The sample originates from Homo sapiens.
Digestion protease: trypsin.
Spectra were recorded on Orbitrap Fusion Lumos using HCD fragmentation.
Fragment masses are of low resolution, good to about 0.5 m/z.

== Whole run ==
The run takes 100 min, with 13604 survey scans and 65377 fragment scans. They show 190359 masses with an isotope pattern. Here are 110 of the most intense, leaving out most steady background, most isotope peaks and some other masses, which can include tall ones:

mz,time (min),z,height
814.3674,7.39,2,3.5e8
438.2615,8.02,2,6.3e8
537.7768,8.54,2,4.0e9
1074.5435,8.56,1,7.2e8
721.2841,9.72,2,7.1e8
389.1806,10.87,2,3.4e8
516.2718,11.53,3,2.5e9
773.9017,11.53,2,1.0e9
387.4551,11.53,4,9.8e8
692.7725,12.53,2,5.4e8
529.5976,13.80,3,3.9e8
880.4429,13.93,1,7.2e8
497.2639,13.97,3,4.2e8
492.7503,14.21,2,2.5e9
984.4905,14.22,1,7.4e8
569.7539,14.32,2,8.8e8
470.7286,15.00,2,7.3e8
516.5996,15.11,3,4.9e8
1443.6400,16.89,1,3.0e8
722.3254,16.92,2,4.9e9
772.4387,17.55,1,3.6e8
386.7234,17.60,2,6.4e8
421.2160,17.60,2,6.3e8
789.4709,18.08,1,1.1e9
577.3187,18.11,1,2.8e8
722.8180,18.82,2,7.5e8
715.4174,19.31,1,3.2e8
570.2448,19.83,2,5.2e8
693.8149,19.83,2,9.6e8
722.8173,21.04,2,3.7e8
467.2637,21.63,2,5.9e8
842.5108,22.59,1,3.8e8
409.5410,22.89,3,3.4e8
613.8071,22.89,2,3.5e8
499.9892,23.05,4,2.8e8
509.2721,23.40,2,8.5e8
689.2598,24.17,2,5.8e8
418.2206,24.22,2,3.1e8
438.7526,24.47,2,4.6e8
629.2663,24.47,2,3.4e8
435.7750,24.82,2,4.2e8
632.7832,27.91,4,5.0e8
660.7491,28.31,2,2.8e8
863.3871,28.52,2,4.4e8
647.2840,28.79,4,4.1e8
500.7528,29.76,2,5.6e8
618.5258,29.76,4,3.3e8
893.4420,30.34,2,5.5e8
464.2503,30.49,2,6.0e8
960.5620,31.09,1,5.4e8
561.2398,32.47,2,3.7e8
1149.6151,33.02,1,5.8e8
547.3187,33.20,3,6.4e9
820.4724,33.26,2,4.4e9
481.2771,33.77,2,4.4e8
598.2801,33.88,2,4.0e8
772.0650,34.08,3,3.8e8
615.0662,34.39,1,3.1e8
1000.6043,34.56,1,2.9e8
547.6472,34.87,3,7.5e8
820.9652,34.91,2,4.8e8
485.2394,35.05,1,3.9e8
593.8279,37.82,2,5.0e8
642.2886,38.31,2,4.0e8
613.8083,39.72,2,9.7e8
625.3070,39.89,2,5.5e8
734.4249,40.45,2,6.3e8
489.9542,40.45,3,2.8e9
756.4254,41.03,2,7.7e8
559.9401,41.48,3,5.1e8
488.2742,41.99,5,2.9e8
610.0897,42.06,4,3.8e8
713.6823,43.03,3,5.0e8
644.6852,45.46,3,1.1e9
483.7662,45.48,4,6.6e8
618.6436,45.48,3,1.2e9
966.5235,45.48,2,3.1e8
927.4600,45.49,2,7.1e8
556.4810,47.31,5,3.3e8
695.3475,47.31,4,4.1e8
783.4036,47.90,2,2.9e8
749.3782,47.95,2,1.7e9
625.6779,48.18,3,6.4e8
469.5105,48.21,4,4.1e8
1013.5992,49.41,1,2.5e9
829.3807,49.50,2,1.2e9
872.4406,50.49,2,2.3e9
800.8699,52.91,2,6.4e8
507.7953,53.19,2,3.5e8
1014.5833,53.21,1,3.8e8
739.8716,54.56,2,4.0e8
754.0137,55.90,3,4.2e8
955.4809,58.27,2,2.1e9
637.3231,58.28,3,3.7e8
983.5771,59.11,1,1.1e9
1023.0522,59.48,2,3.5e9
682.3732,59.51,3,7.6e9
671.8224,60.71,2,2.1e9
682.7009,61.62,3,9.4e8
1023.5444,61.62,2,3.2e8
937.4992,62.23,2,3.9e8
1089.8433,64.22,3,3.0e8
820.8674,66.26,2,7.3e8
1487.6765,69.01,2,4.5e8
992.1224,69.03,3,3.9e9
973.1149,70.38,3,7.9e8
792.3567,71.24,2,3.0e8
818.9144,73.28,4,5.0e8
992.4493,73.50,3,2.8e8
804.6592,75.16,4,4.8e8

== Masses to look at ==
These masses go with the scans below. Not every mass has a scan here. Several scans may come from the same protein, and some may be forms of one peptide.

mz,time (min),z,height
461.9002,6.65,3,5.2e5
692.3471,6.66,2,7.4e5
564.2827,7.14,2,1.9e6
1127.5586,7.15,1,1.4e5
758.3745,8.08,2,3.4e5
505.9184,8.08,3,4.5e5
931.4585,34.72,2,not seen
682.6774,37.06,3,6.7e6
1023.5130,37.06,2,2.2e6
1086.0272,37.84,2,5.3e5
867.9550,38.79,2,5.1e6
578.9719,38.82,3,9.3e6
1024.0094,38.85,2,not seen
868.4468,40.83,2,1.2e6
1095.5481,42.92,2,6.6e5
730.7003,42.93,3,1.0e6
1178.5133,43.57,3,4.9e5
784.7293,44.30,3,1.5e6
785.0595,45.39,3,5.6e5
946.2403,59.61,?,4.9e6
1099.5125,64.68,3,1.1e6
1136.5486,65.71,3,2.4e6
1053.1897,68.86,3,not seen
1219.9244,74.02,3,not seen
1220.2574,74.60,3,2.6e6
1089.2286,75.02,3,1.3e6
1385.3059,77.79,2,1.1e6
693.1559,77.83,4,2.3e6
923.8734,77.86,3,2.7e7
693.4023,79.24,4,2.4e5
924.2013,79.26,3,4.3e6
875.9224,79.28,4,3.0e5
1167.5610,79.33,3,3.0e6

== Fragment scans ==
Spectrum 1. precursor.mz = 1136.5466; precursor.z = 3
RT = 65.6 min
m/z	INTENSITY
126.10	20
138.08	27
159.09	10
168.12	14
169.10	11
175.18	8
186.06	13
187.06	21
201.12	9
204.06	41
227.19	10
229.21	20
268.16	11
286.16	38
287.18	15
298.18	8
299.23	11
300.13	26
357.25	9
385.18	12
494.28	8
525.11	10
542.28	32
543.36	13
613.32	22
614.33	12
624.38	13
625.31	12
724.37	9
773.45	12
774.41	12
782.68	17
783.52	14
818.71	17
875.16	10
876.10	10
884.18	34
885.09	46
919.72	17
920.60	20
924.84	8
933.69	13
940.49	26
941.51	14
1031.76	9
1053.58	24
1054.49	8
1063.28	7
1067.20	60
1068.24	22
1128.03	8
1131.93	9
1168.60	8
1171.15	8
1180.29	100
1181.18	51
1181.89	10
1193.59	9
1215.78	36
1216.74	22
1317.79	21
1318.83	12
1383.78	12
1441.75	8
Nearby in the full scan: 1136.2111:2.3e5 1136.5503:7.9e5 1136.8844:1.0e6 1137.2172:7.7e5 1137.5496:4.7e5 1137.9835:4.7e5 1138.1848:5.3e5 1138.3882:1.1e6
Best hit: VQ[+0.9840]ALNDMGFAPEPAVVMGHSGEDLPMVAPGNVR with an M+1 precursor (confidence 0.80); or VQALN[+0.9840]DMGFAPEPAVVMGHSGEDLPMVAPGNVR with an M+1 precursor (confidence 0.05)
Source protein: Neuronal cell adhesion molecule (NRCAM, Q92823)
Annotated peaks, assuming the first: y1 = 175.18; y5 = 542.28; y6 = 613.32; y9 = 940.49; y10 = 1053.58; y11 = 1168.60; y14 = 1441.75; y16++ = 818.71; y17++ = 884.18; y18++ = 933.69; y21++ = 1067.20; y22++ = 1131.93; y23++ = 1180.29; y24++ = 1215.78; y26++ = 1317.79; b2 = 229.21; b3 = 300.13; b7 = 773.45; y23-H2O++ = 1171.15; b6-H2O = 624.38; a2 = 201.12; a4 = 385.18; y5 13C = 543.36; y9 13C = 941.51; y10 13C = 1054.49

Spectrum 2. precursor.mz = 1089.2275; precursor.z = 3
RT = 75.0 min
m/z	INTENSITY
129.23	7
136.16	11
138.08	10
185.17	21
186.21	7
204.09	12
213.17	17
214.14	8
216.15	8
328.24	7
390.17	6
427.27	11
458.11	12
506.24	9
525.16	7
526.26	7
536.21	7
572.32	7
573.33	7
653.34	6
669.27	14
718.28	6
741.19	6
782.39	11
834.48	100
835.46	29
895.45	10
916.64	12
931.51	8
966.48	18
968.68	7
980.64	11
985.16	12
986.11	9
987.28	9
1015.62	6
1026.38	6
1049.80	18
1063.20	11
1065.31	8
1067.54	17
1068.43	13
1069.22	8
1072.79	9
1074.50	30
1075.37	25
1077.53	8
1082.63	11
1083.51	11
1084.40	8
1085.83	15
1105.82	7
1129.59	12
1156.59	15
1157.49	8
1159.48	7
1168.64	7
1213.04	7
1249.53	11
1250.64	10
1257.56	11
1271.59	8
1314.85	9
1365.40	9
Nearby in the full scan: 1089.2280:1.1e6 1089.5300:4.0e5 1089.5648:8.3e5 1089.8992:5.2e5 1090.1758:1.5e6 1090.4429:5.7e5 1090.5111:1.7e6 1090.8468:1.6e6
Best hit: IVNPTLDSLTLEWDPPSHPN[+0.9840]GILTEYTLK with an M+1 precursor (confidence 0.45); or IVN[+0.9840]PTLDSLTLEWDPPSHPN[+0.9840]GILTEYTLK (confidence 0.45); or something unlisted (confidence 0.10)
The 1 Da shift has two readings: isotope or deamidation.
Source protein: Neuronal cell adhesion molecule (NRCAM, Q92823)
Annotated peaks, assuming the first: y5 = 653.34; y8 = 980.64; y11 = 1249.53; y15++ = 834.48; y17++ = 985.16; y18++ = 1049.80; y20++ = 1156.59; y21++ = 1213.04; b2 = 213.17; b5 = 525.16; y1-H2O = 129.23; y4-H2O = 506.24; a2 = 185.17; immonium Y = 136.16; y11 13C = 1250.64

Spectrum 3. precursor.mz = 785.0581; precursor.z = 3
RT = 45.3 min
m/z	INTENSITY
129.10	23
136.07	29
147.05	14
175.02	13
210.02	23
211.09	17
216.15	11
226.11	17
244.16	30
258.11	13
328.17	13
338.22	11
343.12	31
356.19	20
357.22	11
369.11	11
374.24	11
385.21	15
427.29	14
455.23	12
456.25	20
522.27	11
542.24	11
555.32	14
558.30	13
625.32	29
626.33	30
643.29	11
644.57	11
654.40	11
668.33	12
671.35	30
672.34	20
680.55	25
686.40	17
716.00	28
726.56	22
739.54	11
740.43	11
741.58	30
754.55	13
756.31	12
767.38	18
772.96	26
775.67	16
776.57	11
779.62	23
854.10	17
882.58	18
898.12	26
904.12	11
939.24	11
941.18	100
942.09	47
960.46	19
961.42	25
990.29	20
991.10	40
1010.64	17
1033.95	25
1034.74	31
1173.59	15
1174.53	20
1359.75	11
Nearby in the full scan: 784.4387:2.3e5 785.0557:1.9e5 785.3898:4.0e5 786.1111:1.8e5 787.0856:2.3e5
Best hit: ASQSVSSYLAWYQQKPGQ[+0.9840]APR (confidence 0.85); or ASQSVSSYLAWYQQ[+0.9840]KPGQAPR (confidence 0.10)
Localization is not certain.
Source protein: Immunoglobulin kappa variable 3D-11 (IGKV3D-11, A0A0A0MRZ8) (or a close relative)
Annotated peaks, assuming the first: y1 = 175.02; y3 = 343.12; y6 = 626.33; y7 = 754.55; y8 = 882.58; y9 = 1010.64; y10 = 1173.59; y11 = 1359.75; y11++ = 680.55; y12++ = 716.00; y14++ = 854.10; y16++ = 941.18; y18++ = 1033.95; b4 = 374.24; b4-H2O = 356.19; b5-NH3 = 456.25; b6-H2O = 542.24; b16-H2O++ = 904.12; b5-H2O or y4-NH3 = 455.23; immonium Y = 136.07

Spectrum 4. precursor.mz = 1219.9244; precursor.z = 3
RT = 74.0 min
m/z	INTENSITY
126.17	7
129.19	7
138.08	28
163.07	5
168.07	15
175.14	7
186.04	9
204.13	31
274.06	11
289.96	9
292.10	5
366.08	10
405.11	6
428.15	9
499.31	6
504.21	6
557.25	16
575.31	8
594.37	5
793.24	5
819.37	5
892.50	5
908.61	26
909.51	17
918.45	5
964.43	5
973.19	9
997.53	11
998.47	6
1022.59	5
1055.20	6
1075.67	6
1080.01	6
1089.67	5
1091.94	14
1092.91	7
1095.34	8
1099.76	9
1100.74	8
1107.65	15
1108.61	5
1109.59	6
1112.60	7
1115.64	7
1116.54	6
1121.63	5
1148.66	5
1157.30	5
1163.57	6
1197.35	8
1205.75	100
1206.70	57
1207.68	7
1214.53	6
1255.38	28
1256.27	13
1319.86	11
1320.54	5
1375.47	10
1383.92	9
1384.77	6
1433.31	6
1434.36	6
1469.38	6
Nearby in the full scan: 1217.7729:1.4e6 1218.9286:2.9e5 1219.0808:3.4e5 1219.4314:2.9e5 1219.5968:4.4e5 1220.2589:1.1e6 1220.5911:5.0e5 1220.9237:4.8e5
Best hit: EC[+57.0215]VGFEAVQEVPVGLVQ[+0.9840]PASATLYDYYNPERR (confidence 0.75); or something unlisted (confidence 0.25)
Source protein: Complement C4-A (C4A, P0C0L4) (or a close relative), if the peptide is right
Annotated peaks: y1 = 175.14; y4 = 557.25; y7 = 997.53; y7++ = 499.31; y8 = 1112.60; y15++ = 908.61; y16++ = 973.19; y19++ = 1107.65; y20++ = 1157.30; y21++ = 1205.75; y22++ = 1255.38; y23++ = 1319.86; y24++ = 1383.92; y25++ = 1433.31; b2 = 289.96; b7 = 793.24; b8 = 892.50; y8-NH3 = 1095.34; b4-H2O = 428.15; b5-H2O or b10++ = 575.31; y7 13C = 998.47

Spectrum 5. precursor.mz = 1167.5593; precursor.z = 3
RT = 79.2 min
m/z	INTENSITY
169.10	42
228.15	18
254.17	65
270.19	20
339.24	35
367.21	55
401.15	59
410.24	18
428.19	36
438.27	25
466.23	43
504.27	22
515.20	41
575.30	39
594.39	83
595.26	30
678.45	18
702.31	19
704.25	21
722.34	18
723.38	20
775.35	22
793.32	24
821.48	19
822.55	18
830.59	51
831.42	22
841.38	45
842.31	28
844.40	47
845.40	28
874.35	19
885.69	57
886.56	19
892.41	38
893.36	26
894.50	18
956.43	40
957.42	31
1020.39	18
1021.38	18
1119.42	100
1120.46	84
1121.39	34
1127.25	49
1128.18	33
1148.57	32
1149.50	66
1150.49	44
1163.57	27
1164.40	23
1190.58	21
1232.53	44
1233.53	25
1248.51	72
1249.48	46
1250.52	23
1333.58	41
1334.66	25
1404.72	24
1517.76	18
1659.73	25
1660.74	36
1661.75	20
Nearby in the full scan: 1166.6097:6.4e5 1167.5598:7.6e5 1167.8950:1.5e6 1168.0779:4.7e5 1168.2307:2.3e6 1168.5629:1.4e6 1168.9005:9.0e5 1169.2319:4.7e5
Best hit: EC[+57.0215]VGFEAVQEVPVGLVQPASATLYDYYNPER (confidence 0.99)
Source protein: Complement C4-A (C4A, P0C0L4) (or a close relative)
Annotated peaks: y3 = 401.15; y4 = 515.20; y5 = 678.45; y6 = 841.38; y7 = 956.43; y8 = 1119.42; y9 = 1232.53; y10 = 1333.58; y11 = 1404.72; y14 = 1659.73; y14++ = 830.59; y20++ = 1127.25; b6 = 722.34; b7 = 793.32; b8 = 892.41; b9 = 1020.39; b10 = 1149.50; b11 = 1248.51; b6-H2O = 704.25; b7-H2O = 775.35; b8-H2O = 874.35; b5-H2O or b10++ = 575.30; y6 13C = 842.31; b8 13C = 893.36; y7 13C = 957.42; y8 13C = 1120.46; b10 13C = 1150.49; y9 13C = 1233.53; b11 13C = 1249.48; y10 13C = 1334.66

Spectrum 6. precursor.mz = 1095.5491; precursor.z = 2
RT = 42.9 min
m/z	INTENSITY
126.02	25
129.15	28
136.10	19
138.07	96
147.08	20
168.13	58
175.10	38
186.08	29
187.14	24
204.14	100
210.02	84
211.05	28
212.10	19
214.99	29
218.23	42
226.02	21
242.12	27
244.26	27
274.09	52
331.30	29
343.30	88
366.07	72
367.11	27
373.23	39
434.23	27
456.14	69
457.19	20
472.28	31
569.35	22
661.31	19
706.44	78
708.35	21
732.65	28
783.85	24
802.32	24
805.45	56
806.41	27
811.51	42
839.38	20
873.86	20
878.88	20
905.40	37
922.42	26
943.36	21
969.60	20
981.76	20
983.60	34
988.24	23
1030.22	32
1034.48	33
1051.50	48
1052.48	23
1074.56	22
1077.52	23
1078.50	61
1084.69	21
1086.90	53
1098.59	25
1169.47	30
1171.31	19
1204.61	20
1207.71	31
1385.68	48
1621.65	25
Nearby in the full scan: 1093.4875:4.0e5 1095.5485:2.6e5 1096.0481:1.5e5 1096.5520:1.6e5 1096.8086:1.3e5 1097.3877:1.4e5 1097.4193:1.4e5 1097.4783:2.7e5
Best hit: TLQIIHVSEADSGNYQCIAK (confidence 0.99)
Source protein: Neuronal cell adhesion molecule (NRCAM, Q92823)
Annotated peaks: y1 = 147.08; y2 = 218.23; y3 = 331.30; y4 = 434.23; y7 = 839.38; y9 = 983.60; y10 = 1098.59; y11 = 1169.47; y13 = 1385.68; y15 = 1621.65; y15++ = 811.51; b3 = 343.30; b5 = 569.35; b6 = 706.44; b7 = 805.45; b11 = 1207.71; y1-H2O = 129.15; y6-NH3 = 708.35; prec-H2O++ = 1086.90; immonium Y = 136.10; b7 13C = 806.41

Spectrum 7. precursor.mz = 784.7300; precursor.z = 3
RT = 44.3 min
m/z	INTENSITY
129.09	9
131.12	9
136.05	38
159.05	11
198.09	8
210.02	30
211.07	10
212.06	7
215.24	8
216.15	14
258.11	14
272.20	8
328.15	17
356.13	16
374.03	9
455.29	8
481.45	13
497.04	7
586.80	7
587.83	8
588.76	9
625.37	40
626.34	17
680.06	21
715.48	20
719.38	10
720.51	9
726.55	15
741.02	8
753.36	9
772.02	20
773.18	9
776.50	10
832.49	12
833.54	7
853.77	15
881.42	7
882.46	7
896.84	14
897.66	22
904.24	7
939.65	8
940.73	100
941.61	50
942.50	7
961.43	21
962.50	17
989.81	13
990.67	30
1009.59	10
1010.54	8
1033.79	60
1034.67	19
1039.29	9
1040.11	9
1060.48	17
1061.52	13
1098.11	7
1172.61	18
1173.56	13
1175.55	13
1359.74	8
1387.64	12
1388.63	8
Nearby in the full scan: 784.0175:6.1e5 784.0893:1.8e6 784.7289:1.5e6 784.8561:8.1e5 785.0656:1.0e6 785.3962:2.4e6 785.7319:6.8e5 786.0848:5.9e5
Relative to scan 3, this peptide measures about 0.98 Da lighter. Shared peaks include scan 3's b4, y11++, y14++, y16++ and y18++.
Best hit: ASQSVSSYLAWYQQKPGQAPR (confidence 0.99)
Source protein: Immunoglobulin kappa variable 3D-11 (IGKV3D-11, A0A0A0MRZ8) (or a close relative)
Annotated peaks: y2 = 272.20; y6 = 625.37; y7 = 753.36; y8 = 881.42; y9 = 1009.59; y10 = 1172.61; y10++ = 586.80; y11++ = 680.06; y12++ = 715.48; y13++ = 772.02; y14++ = 853.77; y15++ = 896.84; y16++ = 940.73; y18++ = 1033.79; b4 = 374.03; b4-H2O = 356.13; b5-H2O = 455.29; a2 = 131.12; immonium Y = 136.05; y6 13C = 626.34; y10 13C = 1173.56

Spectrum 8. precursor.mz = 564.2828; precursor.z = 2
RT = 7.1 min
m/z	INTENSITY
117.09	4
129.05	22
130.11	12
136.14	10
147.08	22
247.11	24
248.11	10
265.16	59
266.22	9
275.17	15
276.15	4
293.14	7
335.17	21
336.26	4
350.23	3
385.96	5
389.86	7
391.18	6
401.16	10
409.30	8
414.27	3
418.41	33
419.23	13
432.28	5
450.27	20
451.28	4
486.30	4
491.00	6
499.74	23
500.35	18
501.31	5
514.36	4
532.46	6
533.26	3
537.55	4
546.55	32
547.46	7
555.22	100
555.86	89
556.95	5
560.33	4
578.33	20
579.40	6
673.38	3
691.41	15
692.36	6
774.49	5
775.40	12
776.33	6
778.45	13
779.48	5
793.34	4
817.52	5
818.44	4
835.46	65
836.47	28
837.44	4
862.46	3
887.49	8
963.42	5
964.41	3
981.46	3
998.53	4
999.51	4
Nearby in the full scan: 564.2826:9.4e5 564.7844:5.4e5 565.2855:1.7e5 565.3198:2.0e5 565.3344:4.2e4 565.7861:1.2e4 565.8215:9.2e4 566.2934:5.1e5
Best hit: EYGSLKDSTK (confidence 0.99)
Source protein: Secretogranin-3 (SCG3, Q8WXD2)
Annotated peaks: y1 = 147.08; y3 = 335.17; y4 = 450.27; y5 = 578.33; y6 = 691.41; y7 = 778.45; y7++ = 389.86; y8 = 835.46; y8++ = 418.41; y9 = 998.53; y9++ = 499.74; b2 = 293.14; b3 = 350.23; b7 = 793.34; y1-H2O = 129.05; y5-H2O = 560.33; y6-H2O = 673.38; y8-H2O = 817.52; b2-H2O = 275.17; b7-H2O = 775.40; b8-H2O = 862.46; b9-H2O = 963.42; a2 = 265.16; prec-H2O++ = 555.22; immonium Y = 136.14; y4 13C = 451.28; y5 13C = 579.40; y6 13C = 692.36; y7 13C = 779.48; y8 13C = 836.47

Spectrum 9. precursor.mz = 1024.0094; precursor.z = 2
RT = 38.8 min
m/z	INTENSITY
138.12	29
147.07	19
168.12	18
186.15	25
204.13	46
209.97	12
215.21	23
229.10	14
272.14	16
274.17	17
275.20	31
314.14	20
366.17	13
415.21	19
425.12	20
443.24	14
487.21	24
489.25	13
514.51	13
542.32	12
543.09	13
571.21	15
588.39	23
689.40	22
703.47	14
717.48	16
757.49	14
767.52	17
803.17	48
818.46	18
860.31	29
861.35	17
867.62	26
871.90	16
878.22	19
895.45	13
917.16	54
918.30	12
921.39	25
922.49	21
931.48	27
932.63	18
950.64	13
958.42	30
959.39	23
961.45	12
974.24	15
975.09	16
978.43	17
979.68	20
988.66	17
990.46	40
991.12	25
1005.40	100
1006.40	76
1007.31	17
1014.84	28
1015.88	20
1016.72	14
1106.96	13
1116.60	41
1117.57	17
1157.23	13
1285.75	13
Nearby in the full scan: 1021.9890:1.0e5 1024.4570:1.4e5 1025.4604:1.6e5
Best hit: VDVQ[+0.9840]AGAC[+57.0215]EGKLELSVDGAK (confidence 0.98)
Source protein: Complement C4-A (C4A, P0C0L4) (or a close relative)
Annotated peaks: y1 = 147.07; y3 = 275.20; y5 = 489.25; y7 = 689.40; y8 = 818.46; y11 = 1116.60; y13++ = 703.47; y15++ = 767.52; y16++ = 803.17; y17++ = 867.62; y18++ = 917.16; b2 = 215.21; b3 = 314.14; b4 = 443.24; b5 = 514.51; b6 = 571.21; b4-H2O = 425.12; a4 = 415.21; y9 or b9 = 931.48; y11 13C = 1117.57

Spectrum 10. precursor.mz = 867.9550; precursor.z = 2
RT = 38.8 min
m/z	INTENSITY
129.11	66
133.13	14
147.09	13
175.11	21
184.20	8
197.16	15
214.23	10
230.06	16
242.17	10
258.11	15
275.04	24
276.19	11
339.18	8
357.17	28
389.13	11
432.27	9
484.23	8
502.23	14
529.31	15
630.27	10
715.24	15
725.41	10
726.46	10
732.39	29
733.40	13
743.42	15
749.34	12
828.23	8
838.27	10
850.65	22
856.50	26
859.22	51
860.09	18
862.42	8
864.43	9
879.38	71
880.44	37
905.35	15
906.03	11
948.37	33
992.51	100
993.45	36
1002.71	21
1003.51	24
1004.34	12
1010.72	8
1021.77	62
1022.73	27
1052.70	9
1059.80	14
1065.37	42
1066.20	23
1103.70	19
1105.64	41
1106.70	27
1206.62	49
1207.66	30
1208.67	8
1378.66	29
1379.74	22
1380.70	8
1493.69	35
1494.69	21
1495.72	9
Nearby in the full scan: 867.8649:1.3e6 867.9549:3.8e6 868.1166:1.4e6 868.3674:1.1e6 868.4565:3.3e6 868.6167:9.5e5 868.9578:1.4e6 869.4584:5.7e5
Best hit: KIDGDTIIFSNVQER (confidence 0.99)
Source protein: Neuronal cell adhesion molecule (NRCAM, Q92823)
Annotated peaks: y1 = 175.11; y3 = 432.27; y6 = 732.39; y7 = 879.38; y8 = 992.51; y9 = 1105.64; y10 = 1206.62; y12 = 1378.66; y13 = 1493.69; b2 = 242.17; b3 = 357.17; b5 = 529.31; b6 = 630.27; b7 = 743.42; b8 = 856.50; b9 = 1003.51; b9++ = 502.23; y7-NH3 = 862.42; b3-H2O = 339.18; b7-H2O = 725.41; a2 = 214.23; prec-H2O++ = 859.22; y6 13C = 733.40; y7 13C = 880.44; y8 13C = 993.45; b9 13C = 1004.34; y9 13C = 1106.70; y10 13C = 1207.66; y12 13C = 1379.74; y13 13C = 1494.69

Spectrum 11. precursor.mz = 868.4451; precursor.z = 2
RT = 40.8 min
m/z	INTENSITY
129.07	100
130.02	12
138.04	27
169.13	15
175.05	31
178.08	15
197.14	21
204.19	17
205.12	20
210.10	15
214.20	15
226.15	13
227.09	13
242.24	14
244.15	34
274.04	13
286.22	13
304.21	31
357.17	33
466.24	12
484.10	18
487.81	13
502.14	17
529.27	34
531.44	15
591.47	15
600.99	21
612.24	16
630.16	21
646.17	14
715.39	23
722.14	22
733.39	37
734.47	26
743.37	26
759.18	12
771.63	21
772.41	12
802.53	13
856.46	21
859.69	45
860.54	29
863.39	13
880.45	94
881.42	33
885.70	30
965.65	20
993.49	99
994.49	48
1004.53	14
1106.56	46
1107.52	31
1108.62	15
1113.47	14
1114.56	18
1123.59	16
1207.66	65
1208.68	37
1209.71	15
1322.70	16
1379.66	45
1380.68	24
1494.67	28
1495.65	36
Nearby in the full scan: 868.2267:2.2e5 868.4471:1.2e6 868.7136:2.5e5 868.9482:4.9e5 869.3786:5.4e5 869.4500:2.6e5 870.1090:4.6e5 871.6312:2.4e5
Compared with scan 10, the neutral mass is about 0.98 Da heavier. Recurring here: scan 10's b2, b3, b5, b6, b7, b8 and y1.
Best hit: KIDGDTIIFSN[+0.9840]VQER (confidence 0.55); or KIDGDTIIFSNVQ[+0.9840]ER (confidence 0.40)
Localization is not certain.
Source protein: Neuronal cell adhesion molecule (NRCAM, Q92823)
Annotated peaks, assuming the first: y1 = 175.05; y2 = 304.21; y5 = 646.17; y6 = 733.39; y7 = 880.45; y8 = 993.49; y9 = 1106.56; y10 = 1207.66; y11 = 1322.70; y12 = 1379.66; y13 = 1494.67; b2 = 242.24; b3 = 357.17; b5 = 529.27; b6 = 630.16; b7 = 743.37; b8 = 856.46; y2-H2O = 286.22; y7-NH3 = 863.39; b6-H2O = 612.24; a2 = 214.20; a7 or y6-H2O = 715.39; prec-H2O++ = 859.69; y7 13C = 881.42; y8 13C = 994.49; y9 13C = 1107.52; y10 13C = 1208.68; y12 13C = 1380.68

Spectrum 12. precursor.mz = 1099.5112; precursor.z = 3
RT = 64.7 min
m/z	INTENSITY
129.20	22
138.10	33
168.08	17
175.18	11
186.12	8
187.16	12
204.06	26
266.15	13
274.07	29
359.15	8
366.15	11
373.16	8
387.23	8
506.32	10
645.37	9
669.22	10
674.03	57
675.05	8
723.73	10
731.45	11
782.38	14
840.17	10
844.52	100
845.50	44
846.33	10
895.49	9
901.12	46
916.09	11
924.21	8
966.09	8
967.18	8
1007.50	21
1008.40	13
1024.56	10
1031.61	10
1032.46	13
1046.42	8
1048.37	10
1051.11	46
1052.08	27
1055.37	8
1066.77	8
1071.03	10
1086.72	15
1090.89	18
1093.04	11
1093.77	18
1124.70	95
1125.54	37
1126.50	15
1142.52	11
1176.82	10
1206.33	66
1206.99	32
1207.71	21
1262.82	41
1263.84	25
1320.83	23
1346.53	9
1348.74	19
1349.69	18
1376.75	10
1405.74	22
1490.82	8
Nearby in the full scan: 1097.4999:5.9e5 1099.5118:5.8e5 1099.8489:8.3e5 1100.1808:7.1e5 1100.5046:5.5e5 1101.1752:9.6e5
Best hit: VSQ[+0.9840]GLNGDLYFSNVLPEDTREDYIC[+57.0215]YAR with an M+1 precursor (confidence 0.70); or VSQ[+0.9840]GLN[+0.9840]GDLYFSNVLPEDTREDYIC[+57.0215]YAR (confidence 0.15)
Source protein: Neuronal cell adhesion molecule (NRCAM, Q92823)
Annotated peaks, assuming the first: y1 = 175.18; y10 = 1346.53; y10++ = 674.03; y11++ = 731.45; y14++ = 901.12; y16++ = 1007.50; y17++ = 1051.11; y18++ = 1124.70; y19++ = 1206.33; y20++ = 1262.82; y22++ = 1348.74; y23++ = 1405.74; y25++ = 1490.82; b2 = 187.16; b4 = 373.16; b10 = 1048.37; b16-H2O++ or y13++ = 844.52

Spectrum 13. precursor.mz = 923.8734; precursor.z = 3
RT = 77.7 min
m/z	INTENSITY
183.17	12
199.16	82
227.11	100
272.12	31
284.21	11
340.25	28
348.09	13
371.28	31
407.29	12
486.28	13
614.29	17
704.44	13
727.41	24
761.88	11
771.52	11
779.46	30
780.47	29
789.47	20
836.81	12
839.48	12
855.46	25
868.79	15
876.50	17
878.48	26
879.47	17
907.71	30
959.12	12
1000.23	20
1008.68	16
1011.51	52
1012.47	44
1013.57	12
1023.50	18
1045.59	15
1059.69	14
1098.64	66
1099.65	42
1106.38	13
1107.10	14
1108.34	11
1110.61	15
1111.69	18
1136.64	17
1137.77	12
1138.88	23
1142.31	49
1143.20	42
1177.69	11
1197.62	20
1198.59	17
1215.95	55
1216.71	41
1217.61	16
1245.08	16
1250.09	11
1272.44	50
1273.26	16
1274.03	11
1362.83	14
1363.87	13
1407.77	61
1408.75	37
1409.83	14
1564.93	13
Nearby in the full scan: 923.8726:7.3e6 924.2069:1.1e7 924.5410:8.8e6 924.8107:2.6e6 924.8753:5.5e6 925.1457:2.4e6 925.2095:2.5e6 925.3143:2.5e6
Best hit: LLLFSPSVVHLGVPLSVGVQLQDVPR (confidence 0.99)
Source protein: Complement C4-A (C4A, P0C0L4) (or a close relative)
Annotated peaks: y2 = 272.12; y3 = 371.28; y4 = 486.28; y5 = 614.29; y6 = 727.41; y7 = 855.46; y9 = 1011.51; y10 = 1110.61; y11 = 1197.62; y13 = 1407.77; y13++ = 704.44; y17++ = 907.71; y21++ = 1098.64; y22++ = 1142.31; y22+++ = 761.88; y23++ = 1215.95; y24++ = 1272.44; b2 = 227.11; b3 = 340.25; b13 = 1362.83; b24++ = 1250.09; a2 = 199.16; b8-H2O or y16++ = 839.48; y11 13C = 1198.59; b13 13C = 1363.87; y13 13C = 1408.75

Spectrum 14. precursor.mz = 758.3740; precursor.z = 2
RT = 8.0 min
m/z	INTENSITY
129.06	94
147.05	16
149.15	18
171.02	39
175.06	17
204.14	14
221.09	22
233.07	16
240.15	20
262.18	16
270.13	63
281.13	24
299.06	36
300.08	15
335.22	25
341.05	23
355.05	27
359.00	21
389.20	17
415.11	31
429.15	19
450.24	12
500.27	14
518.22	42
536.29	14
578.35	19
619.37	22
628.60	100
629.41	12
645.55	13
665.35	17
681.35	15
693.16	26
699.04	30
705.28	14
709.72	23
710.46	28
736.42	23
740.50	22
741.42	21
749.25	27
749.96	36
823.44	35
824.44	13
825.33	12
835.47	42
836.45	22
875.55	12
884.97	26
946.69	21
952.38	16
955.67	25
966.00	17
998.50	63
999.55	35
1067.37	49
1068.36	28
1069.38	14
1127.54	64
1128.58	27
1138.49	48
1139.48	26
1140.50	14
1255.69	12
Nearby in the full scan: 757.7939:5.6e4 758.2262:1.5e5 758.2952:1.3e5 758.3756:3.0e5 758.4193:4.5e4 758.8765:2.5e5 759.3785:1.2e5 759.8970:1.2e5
Against scan 8, the neutral mass is about 388.18 Da heavier. Recurring here: that scan's y1, y3, y4, y5, y8 and y9. Moved by the same mass: scan 8's b2 to 681.35 (b5 here).
Best hit: MEKEYGSLKDSTK (confidence 0.99)
Source protein: Secretogranin-3 (SCG3, Q8WXD2)
Annotated peaks: y1 = 147.05; y3 = 335.22; y4 = 450.24; y5 = 578.35; y8 = 835.47; y9 = 998.50; y10 = 1127.54; y11 = 1255.69; y11++ = 628.60; b3 = 389.20; b4 = 518.22; b5 = 681.35; y1-H2O = 129.06; a2 = 233.07; prec-H2O++ = 749.25; y8 13C = 836.45; y9 13C = 999.55; y10 13C = 1128.58

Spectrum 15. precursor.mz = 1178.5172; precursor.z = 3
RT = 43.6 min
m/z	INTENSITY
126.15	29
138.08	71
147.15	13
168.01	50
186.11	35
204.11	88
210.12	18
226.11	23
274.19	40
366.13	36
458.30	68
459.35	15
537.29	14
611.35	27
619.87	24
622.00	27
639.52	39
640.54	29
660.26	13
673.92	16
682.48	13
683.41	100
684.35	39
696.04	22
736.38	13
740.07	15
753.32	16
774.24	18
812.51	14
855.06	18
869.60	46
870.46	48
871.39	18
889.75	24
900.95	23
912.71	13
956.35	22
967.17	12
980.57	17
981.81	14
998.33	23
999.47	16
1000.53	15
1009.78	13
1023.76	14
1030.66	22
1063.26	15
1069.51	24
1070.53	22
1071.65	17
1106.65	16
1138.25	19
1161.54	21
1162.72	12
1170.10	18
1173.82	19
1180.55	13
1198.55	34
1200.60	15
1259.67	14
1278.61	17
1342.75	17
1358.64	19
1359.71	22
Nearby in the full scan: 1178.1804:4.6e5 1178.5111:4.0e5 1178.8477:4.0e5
Best hit: unknown

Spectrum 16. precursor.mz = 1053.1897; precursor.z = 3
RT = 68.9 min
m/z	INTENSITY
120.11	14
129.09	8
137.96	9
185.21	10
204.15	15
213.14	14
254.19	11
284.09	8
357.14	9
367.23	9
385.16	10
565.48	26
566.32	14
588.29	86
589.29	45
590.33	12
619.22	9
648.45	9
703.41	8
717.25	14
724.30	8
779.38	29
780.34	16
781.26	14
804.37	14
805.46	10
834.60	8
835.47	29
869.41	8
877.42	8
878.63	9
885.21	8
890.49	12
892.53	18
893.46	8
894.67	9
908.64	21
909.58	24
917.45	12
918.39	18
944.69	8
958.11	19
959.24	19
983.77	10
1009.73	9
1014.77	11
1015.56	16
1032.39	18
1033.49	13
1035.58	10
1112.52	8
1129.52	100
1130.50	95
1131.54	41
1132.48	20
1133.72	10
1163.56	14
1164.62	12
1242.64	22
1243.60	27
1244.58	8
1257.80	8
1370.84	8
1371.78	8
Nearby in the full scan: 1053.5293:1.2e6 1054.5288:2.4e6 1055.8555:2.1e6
Best hit: KKEVYMPSSIFQDDFVIPDISEPGTWK with an M+1 precursor (confidence 0.75); or KKEVYMPSSIFQ[+0.9840]DDFVIPDISEPGTWK (confidence 0.10); or something unlisted (confidence 0.15)
The 1 Da shift has two readings: isotope or deamidation.
Source protein: Complement C4-A (C4A, P0C0L4) (or a close relative)
Annotated peaks, assuming the first: y5 = 588.29; y6 = 717.25; y7 = 804.37; y8 = 917.45; y9 = 1032.39; y10 = 1129.52; y10++ = 565.48; y11 = 1242.64; b5 = 648.45; b6 = 779.38; b10 = 1163.56; b16++ = 958.11; b17++ = 1014.77; y10-NH3 = 1112.52; y1-H2O or b2++ = 129.09; b15++ or b24+++ = 908.64; immonium F = 120.11; b6 13C = 780.34; y7 13C = 805.46; b10 13C = 1164.62

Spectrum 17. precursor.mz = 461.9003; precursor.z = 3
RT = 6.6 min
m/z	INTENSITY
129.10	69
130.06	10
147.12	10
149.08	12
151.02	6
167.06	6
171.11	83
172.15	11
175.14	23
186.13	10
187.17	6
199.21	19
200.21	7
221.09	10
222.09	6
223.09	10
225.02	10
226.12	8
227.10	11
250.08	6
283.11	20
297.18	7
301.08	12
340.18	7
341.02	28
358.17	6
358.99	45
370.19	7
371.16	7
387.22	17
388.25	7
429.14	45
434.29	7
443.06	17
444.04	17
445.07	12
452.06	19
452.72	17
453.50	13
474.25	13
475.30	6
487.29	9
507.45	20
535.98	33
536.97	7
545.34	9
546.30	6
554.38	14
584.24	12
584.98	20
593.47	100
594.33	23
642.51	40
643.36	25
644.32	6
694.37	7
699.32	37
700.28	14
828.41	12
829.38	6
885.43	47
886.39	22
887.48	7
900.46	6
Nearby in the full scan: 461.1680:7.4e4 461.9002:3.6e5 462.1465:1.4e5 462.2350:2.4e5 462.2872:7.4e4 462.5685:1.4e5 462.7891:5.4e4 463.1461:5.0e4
Best hit: VVN[+0.9840]GKGEGPASPDR (confidence 0.90)
Source protein: Neuronal cell adhesion molecule (NRCAM, Q92823)
Annotated peaks: y1 = 175.14; y3 = 387.22; y4 = 474.25; y5 = 545.34; y7 = 699.32; y8 = 828.41; y9 = 885.43; y10++ = 507.45; y11++ = 535.98; y12++ = 593.47; y13+++ = 429.14; b2 = 199.21; b5++ = 250.08; y3-NH3 = 370.19; y9-H2O++ = 434.29; b3-NH3 = 297.18; a2 = 171.11; y6 or y13++ = 642.51; y7 13C = 700.28; y8 13C = 829.38; y9 13C = 886.39

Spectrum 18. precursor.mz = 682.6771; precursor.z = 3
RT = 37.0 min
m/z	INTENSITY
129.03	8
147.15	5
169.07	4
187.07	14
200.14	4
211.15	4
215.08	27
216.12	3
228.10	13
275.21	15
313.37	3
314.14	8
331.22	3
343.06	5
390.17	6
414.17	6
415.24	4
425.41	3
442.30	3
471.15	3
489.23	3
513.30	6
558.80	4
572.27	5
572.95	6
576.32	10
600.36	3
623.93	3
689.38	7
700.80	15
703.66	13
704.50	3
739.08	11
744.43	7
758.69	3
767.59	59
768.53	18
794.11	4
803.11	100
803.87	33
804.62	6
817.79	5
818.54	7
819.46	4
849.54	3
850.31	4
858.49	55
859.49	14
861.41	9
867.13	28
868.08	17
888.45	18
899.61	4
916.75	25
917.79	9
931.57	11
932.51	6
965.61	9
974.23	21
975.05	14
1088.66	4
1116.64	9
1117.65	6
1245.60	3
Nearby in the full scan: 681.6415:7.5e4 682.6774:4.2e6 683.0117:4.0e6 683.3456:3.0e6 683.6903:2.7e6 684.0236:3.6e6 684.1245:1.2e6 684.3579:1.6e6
Against scan 9, the neutral mass is about 0.99 Da lighter. The peaks in common include that scan's y7, y8, y11, y13++, y15++, y16++, y17++ and y18++.
Best hit: VDVQAGAC[+57.0215]EGKLELSVDGAK (confidence 0.99)
Source protein: Complement C4-A (C4A, P0C0L4) (or a close relative)
Annotated peaks: y1 = 147.15; y3 = 275.21; y4 = 390.17; y5 = 489.23; y6 = 576.32; y7 = 689.38; y8 = 818.54; y9 = 931.57; y11 = 1116.64; y12 = 1245.60; y13++ = 703.66; y14++ = 739.08; y15++ = 767.59; y16++ = 803.11; y17++ = 867.13; y18++ = 916.75; y19++ = 974.23; b2 = 215.08; b3 = 314.14; b4 = 442.30; b5 = 513.30; y2-H2O = 200.14; a2 = 187.07; y8 13C = 819.46; y9 13C = 932.51; y11 13C = 1117.65

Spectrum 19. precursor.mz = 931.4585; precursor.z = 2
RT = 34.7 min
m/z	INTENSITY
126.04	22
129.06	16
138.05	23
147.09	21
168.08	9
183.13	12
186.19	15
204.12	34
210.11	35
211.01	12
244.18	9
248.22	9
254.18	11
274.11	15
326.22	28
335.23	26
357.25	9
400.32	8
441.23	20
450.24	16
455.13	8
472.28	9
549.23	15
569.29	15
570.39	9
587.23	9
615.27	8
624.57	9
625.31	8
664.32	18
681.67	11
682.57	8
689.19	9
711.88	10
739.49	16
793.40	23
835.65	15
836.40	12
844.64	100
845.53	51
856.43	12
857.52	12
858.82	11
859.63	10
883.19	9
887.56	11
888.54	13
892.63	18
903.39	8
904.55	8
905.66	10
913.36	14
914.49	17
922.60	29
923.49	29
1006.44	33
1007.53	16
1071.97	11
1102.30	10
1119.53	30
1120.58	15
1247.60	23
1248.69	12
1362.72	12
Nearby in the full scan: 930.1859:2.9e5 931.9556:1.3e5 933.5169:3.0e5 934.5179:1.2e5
Best hit: SSPLDN[+0.9840]KLNVEDVDSTK (confidence 0.98)
Source protein: Secretogranin-3 (SCG3, Q8WXD2)
Annotated peaks: y2 = 248.22; y3 = 335.23; y4 = 450.24; y5 = 549.23; y6 = 664.32; y7 = 793.40; y9 = 1006.44; y10 = 1119.53; y11 = 1247.60; y11++ = 624.57; y12 = 1362.72; y13++ = 739.49; y15++ = 844.64; b6 = 615.27; b8 = 856.43; y1-H2O = 129.06; b3-H2O = 254.18; a3 = 244.18; a4 = 357.25; a5 = 472.28; a6 = 587.23; y1 or a2 = 147.09; prec-H2O++ = 922.60; y9 13C = 1007.53; y10 13C = 1120.58; y11 13C = 1248.69

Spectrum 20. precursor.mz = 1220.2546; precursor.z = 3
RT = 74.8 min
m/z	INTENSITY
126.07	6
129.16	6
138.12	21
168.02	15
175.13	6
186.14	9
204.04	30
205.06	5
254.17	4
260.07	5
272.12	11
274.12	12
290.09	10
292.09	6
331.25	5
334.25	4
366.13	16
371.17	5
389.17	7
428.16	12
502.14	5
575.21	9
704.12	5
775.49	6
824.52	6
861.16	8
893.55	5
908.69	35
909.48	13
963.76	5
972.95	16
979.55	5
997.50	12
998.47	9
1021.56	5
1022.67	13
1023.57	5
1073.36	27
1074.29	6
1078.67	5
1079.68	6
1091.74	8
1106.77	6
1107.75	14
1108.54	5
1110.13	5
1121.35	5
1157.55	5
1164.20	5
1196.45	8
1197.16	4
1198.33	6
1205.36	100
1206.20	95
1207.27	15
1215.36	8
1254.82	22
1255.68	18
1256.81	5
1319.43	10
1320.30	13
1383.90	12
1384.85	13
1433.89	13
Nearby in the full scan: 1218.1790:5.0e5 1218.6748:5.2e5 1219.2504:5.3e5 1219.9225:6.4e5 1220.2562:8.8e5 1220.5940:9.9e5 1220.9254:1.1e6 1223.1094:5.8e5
Best hit: EC[+57.0215]VGFEAVQ[+0.9840]EVPVGLVQ[+0.9840]PASATLYDYYNPERR (confidence 0.55); or EC[+57.0215]VGFEAVQEVPVGLVQPASATLYDYYN[+0.9840]PERR with an M+1 precursor (confidence 0.15); or EC[+57.0215]VGFEAVQ[+0.9840]EVPVGLVQPASATLYDYYN[+0.9840]PERR (confidence 0.10); or EC[+57.0215]VGFEAVQ[+0.9840]EVPVGLVQPASATLYDYYNPERR with an M+1 precursor (confidence 0.05); or something unlisted (confidence 0.15)
Source protein: Complement C4-A (C4A, P0C0L4) (or a close relative)
Annotated peaks, assuming the first: y1 = 175.13; y2 = 331.25; y7 = 997.50; y13++ = 824.52; y15++ = 908.69; y16++ = 972.95; y17++ = 1022.67; y19++ = 1107.75; y21++ = 1205.36; y23++ = 1319.43; y25++ = 1433.89; b2 = 290.09; b3 = 389.17; b9 = 1021.56; y7-H2O = 979.55; b2-H2O = 272.12; b3-H2O = 371.17; b4-H2O = 428.16; b5-H2O = 575.21; y7 13C = 998.47

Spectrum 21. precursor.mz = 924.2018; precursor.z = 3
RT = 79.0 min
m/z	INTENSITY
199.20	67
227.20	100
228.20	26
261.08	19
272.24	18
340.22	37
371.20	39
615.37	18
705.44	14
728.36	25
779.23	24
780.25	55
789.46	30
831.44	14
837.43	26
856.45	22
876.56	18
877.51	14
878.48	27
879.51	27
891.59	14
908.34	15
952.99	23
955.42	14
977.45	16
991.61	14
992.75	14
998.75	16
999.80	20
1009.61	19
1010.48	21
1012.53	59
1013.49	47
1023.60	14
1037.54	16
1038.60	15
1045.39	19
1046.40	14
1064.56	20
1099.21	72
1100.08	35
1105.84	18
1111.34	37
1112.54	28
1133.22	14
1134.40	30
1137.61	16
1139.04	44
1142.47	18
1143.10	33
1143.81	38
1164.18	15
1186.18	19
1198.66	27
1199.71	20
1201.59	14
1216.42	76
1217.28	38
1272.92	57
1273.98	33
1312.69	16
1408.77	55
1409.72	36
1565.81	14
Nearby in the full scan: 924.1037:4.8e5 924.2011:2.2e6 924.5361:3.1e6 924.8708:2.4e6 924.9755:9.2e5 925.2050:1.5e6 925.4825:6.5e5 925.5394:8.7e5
Against scan 13, the neutral mass is about 0.99 Da heavier. Shared peaks include scan 13's b2, b3, y2, y3, y23++ and y24++.
Best hit: LLLFSPSVVHLGVPLSVGVQLQ[+0.9840]DVPR (confidence 0.90)
Source protein: Complement C4-A (C4A, P0C0L4) (or a close relative)
Annotated peaks: y2 = 272.24; y3 = 371.20; y5 = 615.37; y6 = 728.36; y7 = 856.45; y8 = 955.42; y9 = 1012.53; y11 = 1198.66; y13 = 1408.77; y21++ = 1099.21; y23++ = 1216.42; y24++ = 1272.92; b2 = 227.20; b3 = 340.22; a2 = 199.20; y17++ or b18++ = 908.34; b22++ or y22++ = 1143.10; y9 13C = 1013.49; y11 13C = 1199.71; y13 13C = 1409.72

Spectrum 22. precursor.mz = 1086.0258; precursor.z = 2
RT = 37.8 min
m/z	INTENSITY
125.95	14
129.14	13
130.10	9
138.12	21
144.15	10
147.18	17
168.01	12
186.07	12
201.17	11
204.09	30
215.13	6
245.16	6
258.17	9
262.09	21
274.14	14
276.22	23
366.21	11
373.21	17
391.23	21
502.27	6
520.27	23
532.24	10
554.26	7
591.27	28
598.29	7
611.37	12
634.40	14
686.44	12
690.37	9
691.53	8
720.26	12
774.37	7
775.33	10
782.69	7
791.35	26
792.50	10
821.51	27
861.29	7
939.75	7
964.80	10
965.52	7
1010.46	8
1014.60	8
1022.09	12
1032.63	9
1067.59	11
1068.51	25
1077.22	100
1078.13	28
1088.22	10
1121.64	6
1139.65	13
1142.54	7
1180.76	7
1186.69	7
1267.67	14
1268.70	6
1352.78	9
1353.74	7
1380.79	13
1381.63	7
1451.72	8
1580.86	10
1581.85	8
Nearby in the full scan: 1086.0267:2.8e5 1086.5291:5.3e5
Best hit: ELSAERPLNEQIAEAEEDK (confidence 0.99)
Source protein: Secretogranin-3 (SCG3, Q8WXD2)
Annotated peaks: y1 = 147.18; y2 = 262.09; y3 = 391.23; y4 = 520.27; y5 = 591.27; y6 = 720.26; y7 = 791.35; y9 = 1032.63; y14++ = 821.51; b6 = 686.44; b9 = 1010.46; b10 = 1139.65; b11 = 1267.67; b11++ = 634.40; b12 = 1380.79; b13 = 1451.72; b14 = 1580.86; y1-H2O = 129.14; y2-NH3 = 245.16; y7-NH3 = 774.37; y9-H2O = 1014.60; b10-H2O = 1121.64; a2 = 215.13; a12 = 1352.78; a4 or y3-H2O = 373.21; prec-H2O++ = 1077.22; y7 13C = 792.50; b11 13C = 1268.70; b12 13C = 1381.63; b14 13C = 1581.85

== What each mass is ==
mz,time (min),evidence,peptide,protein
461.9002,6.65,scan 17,VVN[+0.9840]GKGEGPASPDR,NRCAM
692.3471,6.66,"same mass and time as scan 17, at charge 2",VVN[+0.9840]GKGEGPASPDR,NRCAM
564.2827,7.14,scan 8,EYGSLKDSTK,SCG3
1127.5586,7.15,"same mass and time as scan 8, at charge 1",EYGSLKDSTK,SCG3
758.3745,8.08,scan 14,MEKEYGSLKDSTK,SCG3
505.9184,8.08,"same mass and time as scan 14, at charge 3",MEKEYGSLKDSTK,SCG3
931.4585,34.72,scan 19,SSPLDN[+0.9840]KLNVEDVDSTK,SCG3
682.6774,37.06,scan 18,VDVQAGAC[+57.0215]EGKLELSVDGAK,C4A (or a close relative)
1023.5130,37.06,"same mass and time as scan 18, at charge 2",VDVQAGAC[+57.0215]EGKLELSVDGAK,C4A (or a close relative)
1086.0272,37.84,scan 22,ELSAERPLNEQIAEAEEDK,SCG3
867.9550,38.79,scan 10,KIDGDTIIFSNVQER,NRCAM
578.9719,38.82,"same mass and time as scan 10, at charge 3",KIDGDTIIFSNVQER,NRCAM
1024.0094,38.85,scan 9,VDVQ[+0.9840]AGAC[+57.0215]EGKLELSVDGAK,C4A (or a close relative)
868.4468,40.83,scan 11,KIDGDTIIFSN[+0.9840]VQER (site uncertain),NRCAM
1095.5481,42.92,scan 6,TLQIIHVSEADSGNYQCIAK,NRCAM
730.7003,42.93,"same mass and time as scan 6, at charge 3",TLQIIHVSEADSGNYQCIAK,NRCAM
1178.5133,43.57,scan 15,not assigned,-
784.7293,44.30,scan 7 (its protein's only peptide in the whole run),ASQSVSSYLAWYQQKPGQAPR,IGKV3D-11 (or a close relative) (rests on one peptide)
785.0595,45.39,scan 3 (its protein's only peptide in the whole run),ASQSVSSYLAWYQQKPGQ[+0.9840]APR (site uncertain),IGKV3D-11 (or a close relative) (rests on one peptide)
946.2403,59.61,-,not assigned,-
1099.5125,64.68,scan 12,VSQ[+0.9840]GLNGDLYFSNVLPEDTREDYIC[+57.0215]YAR with an M+1 precursor (modification uncertain),NRCAM
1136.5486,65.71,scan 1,VQ[+0.9840]ALNDMGFAPEPAVVMGHSGEDLPMVAPGNVR with an M+1 precursor (uncertain),NRCAM
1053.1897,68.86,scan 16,KKEVYMPSSIFQDDFVIPDISEPGTWK with an M+1 precursor (uncertain),C4A (or a close relative)
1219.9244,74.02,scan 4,EC[+57.0215]VGFEAVQEVPVGLVQ[+0.9840]PASATLYDYYNPERR (uncertain),"C4A (or a close relative), if the peptide is right"
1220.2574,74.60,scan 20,EC[+57.0215]VGFEAVQ[+0.9840]EVPVGLVQ[+0.9840]PASATLYDYYNPERR (modification uncertain),C4A (or a close relative)
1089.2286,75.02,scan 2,IVNPTLDSLTLEWDPPSHPN[+0.9840]GILTEYTLK with an M+1 precursor (uncertain),NRCAM
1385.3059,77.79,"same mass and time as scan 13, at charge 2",LLLFSPSVVHLGVPLSVGVQLQDVPR,C4A (or a close relative)
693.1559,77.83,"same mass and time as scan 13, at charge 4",LLLFSPSVVHLGVPLSVGVQLQDVPR,C4A (or a close relative)
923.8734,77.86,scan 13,LLLFSPSVVHLGVPLSVGVQLQDVPR,C4A (or a close relative)
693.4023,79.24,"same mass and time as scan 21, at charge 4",LLLFSPSVVHLGVPLSVGVQLQ[+0.9840]DVPR,C4A (or a close relative)
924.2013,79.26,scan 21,LLLFSPSVVHLGVPLSVGVQLQ[+0.9840]DVPR,C4A (or a close relative)
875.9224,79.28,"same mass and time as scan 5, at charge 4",EC[+57.0215]VGFEAVQEVPVGLVQPASATLYDYYNPER,C4A (or a close relative)
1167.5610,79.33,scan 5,EC[+57.0215]VGFEAVQEVPVGLVQPASATLYDYYNPER,C4A (or a close relative)

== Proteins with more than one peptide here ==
- Scans 1, 2, 6, 10, 11, 12 and 17: 6 peptides of Neuronal cell adhesion molecule (NRCAM, Q92823). These scans cover residues 194-221, 324-343, 411-425, 821-853, 930-943 and 960-988 of its 1304 residues.
- Scans 5, 9, 13, 16, 18, 20 and 21: 5 peptides of Complement C4-A (C4A, P0C0L4). These scans cover residues 23-48, 188-214, 560-579 and 1534-1565 of its 1744 residues. Each could also come from a close relative. Scan 4 may belong here too.
- Scans 8, 14, 19 and 22: 4 peptides of Secretogranin-3 (SCG3, Q8WXD2). These scans cover residues 35-53, 96-112 and 376-388 of its 468 residues.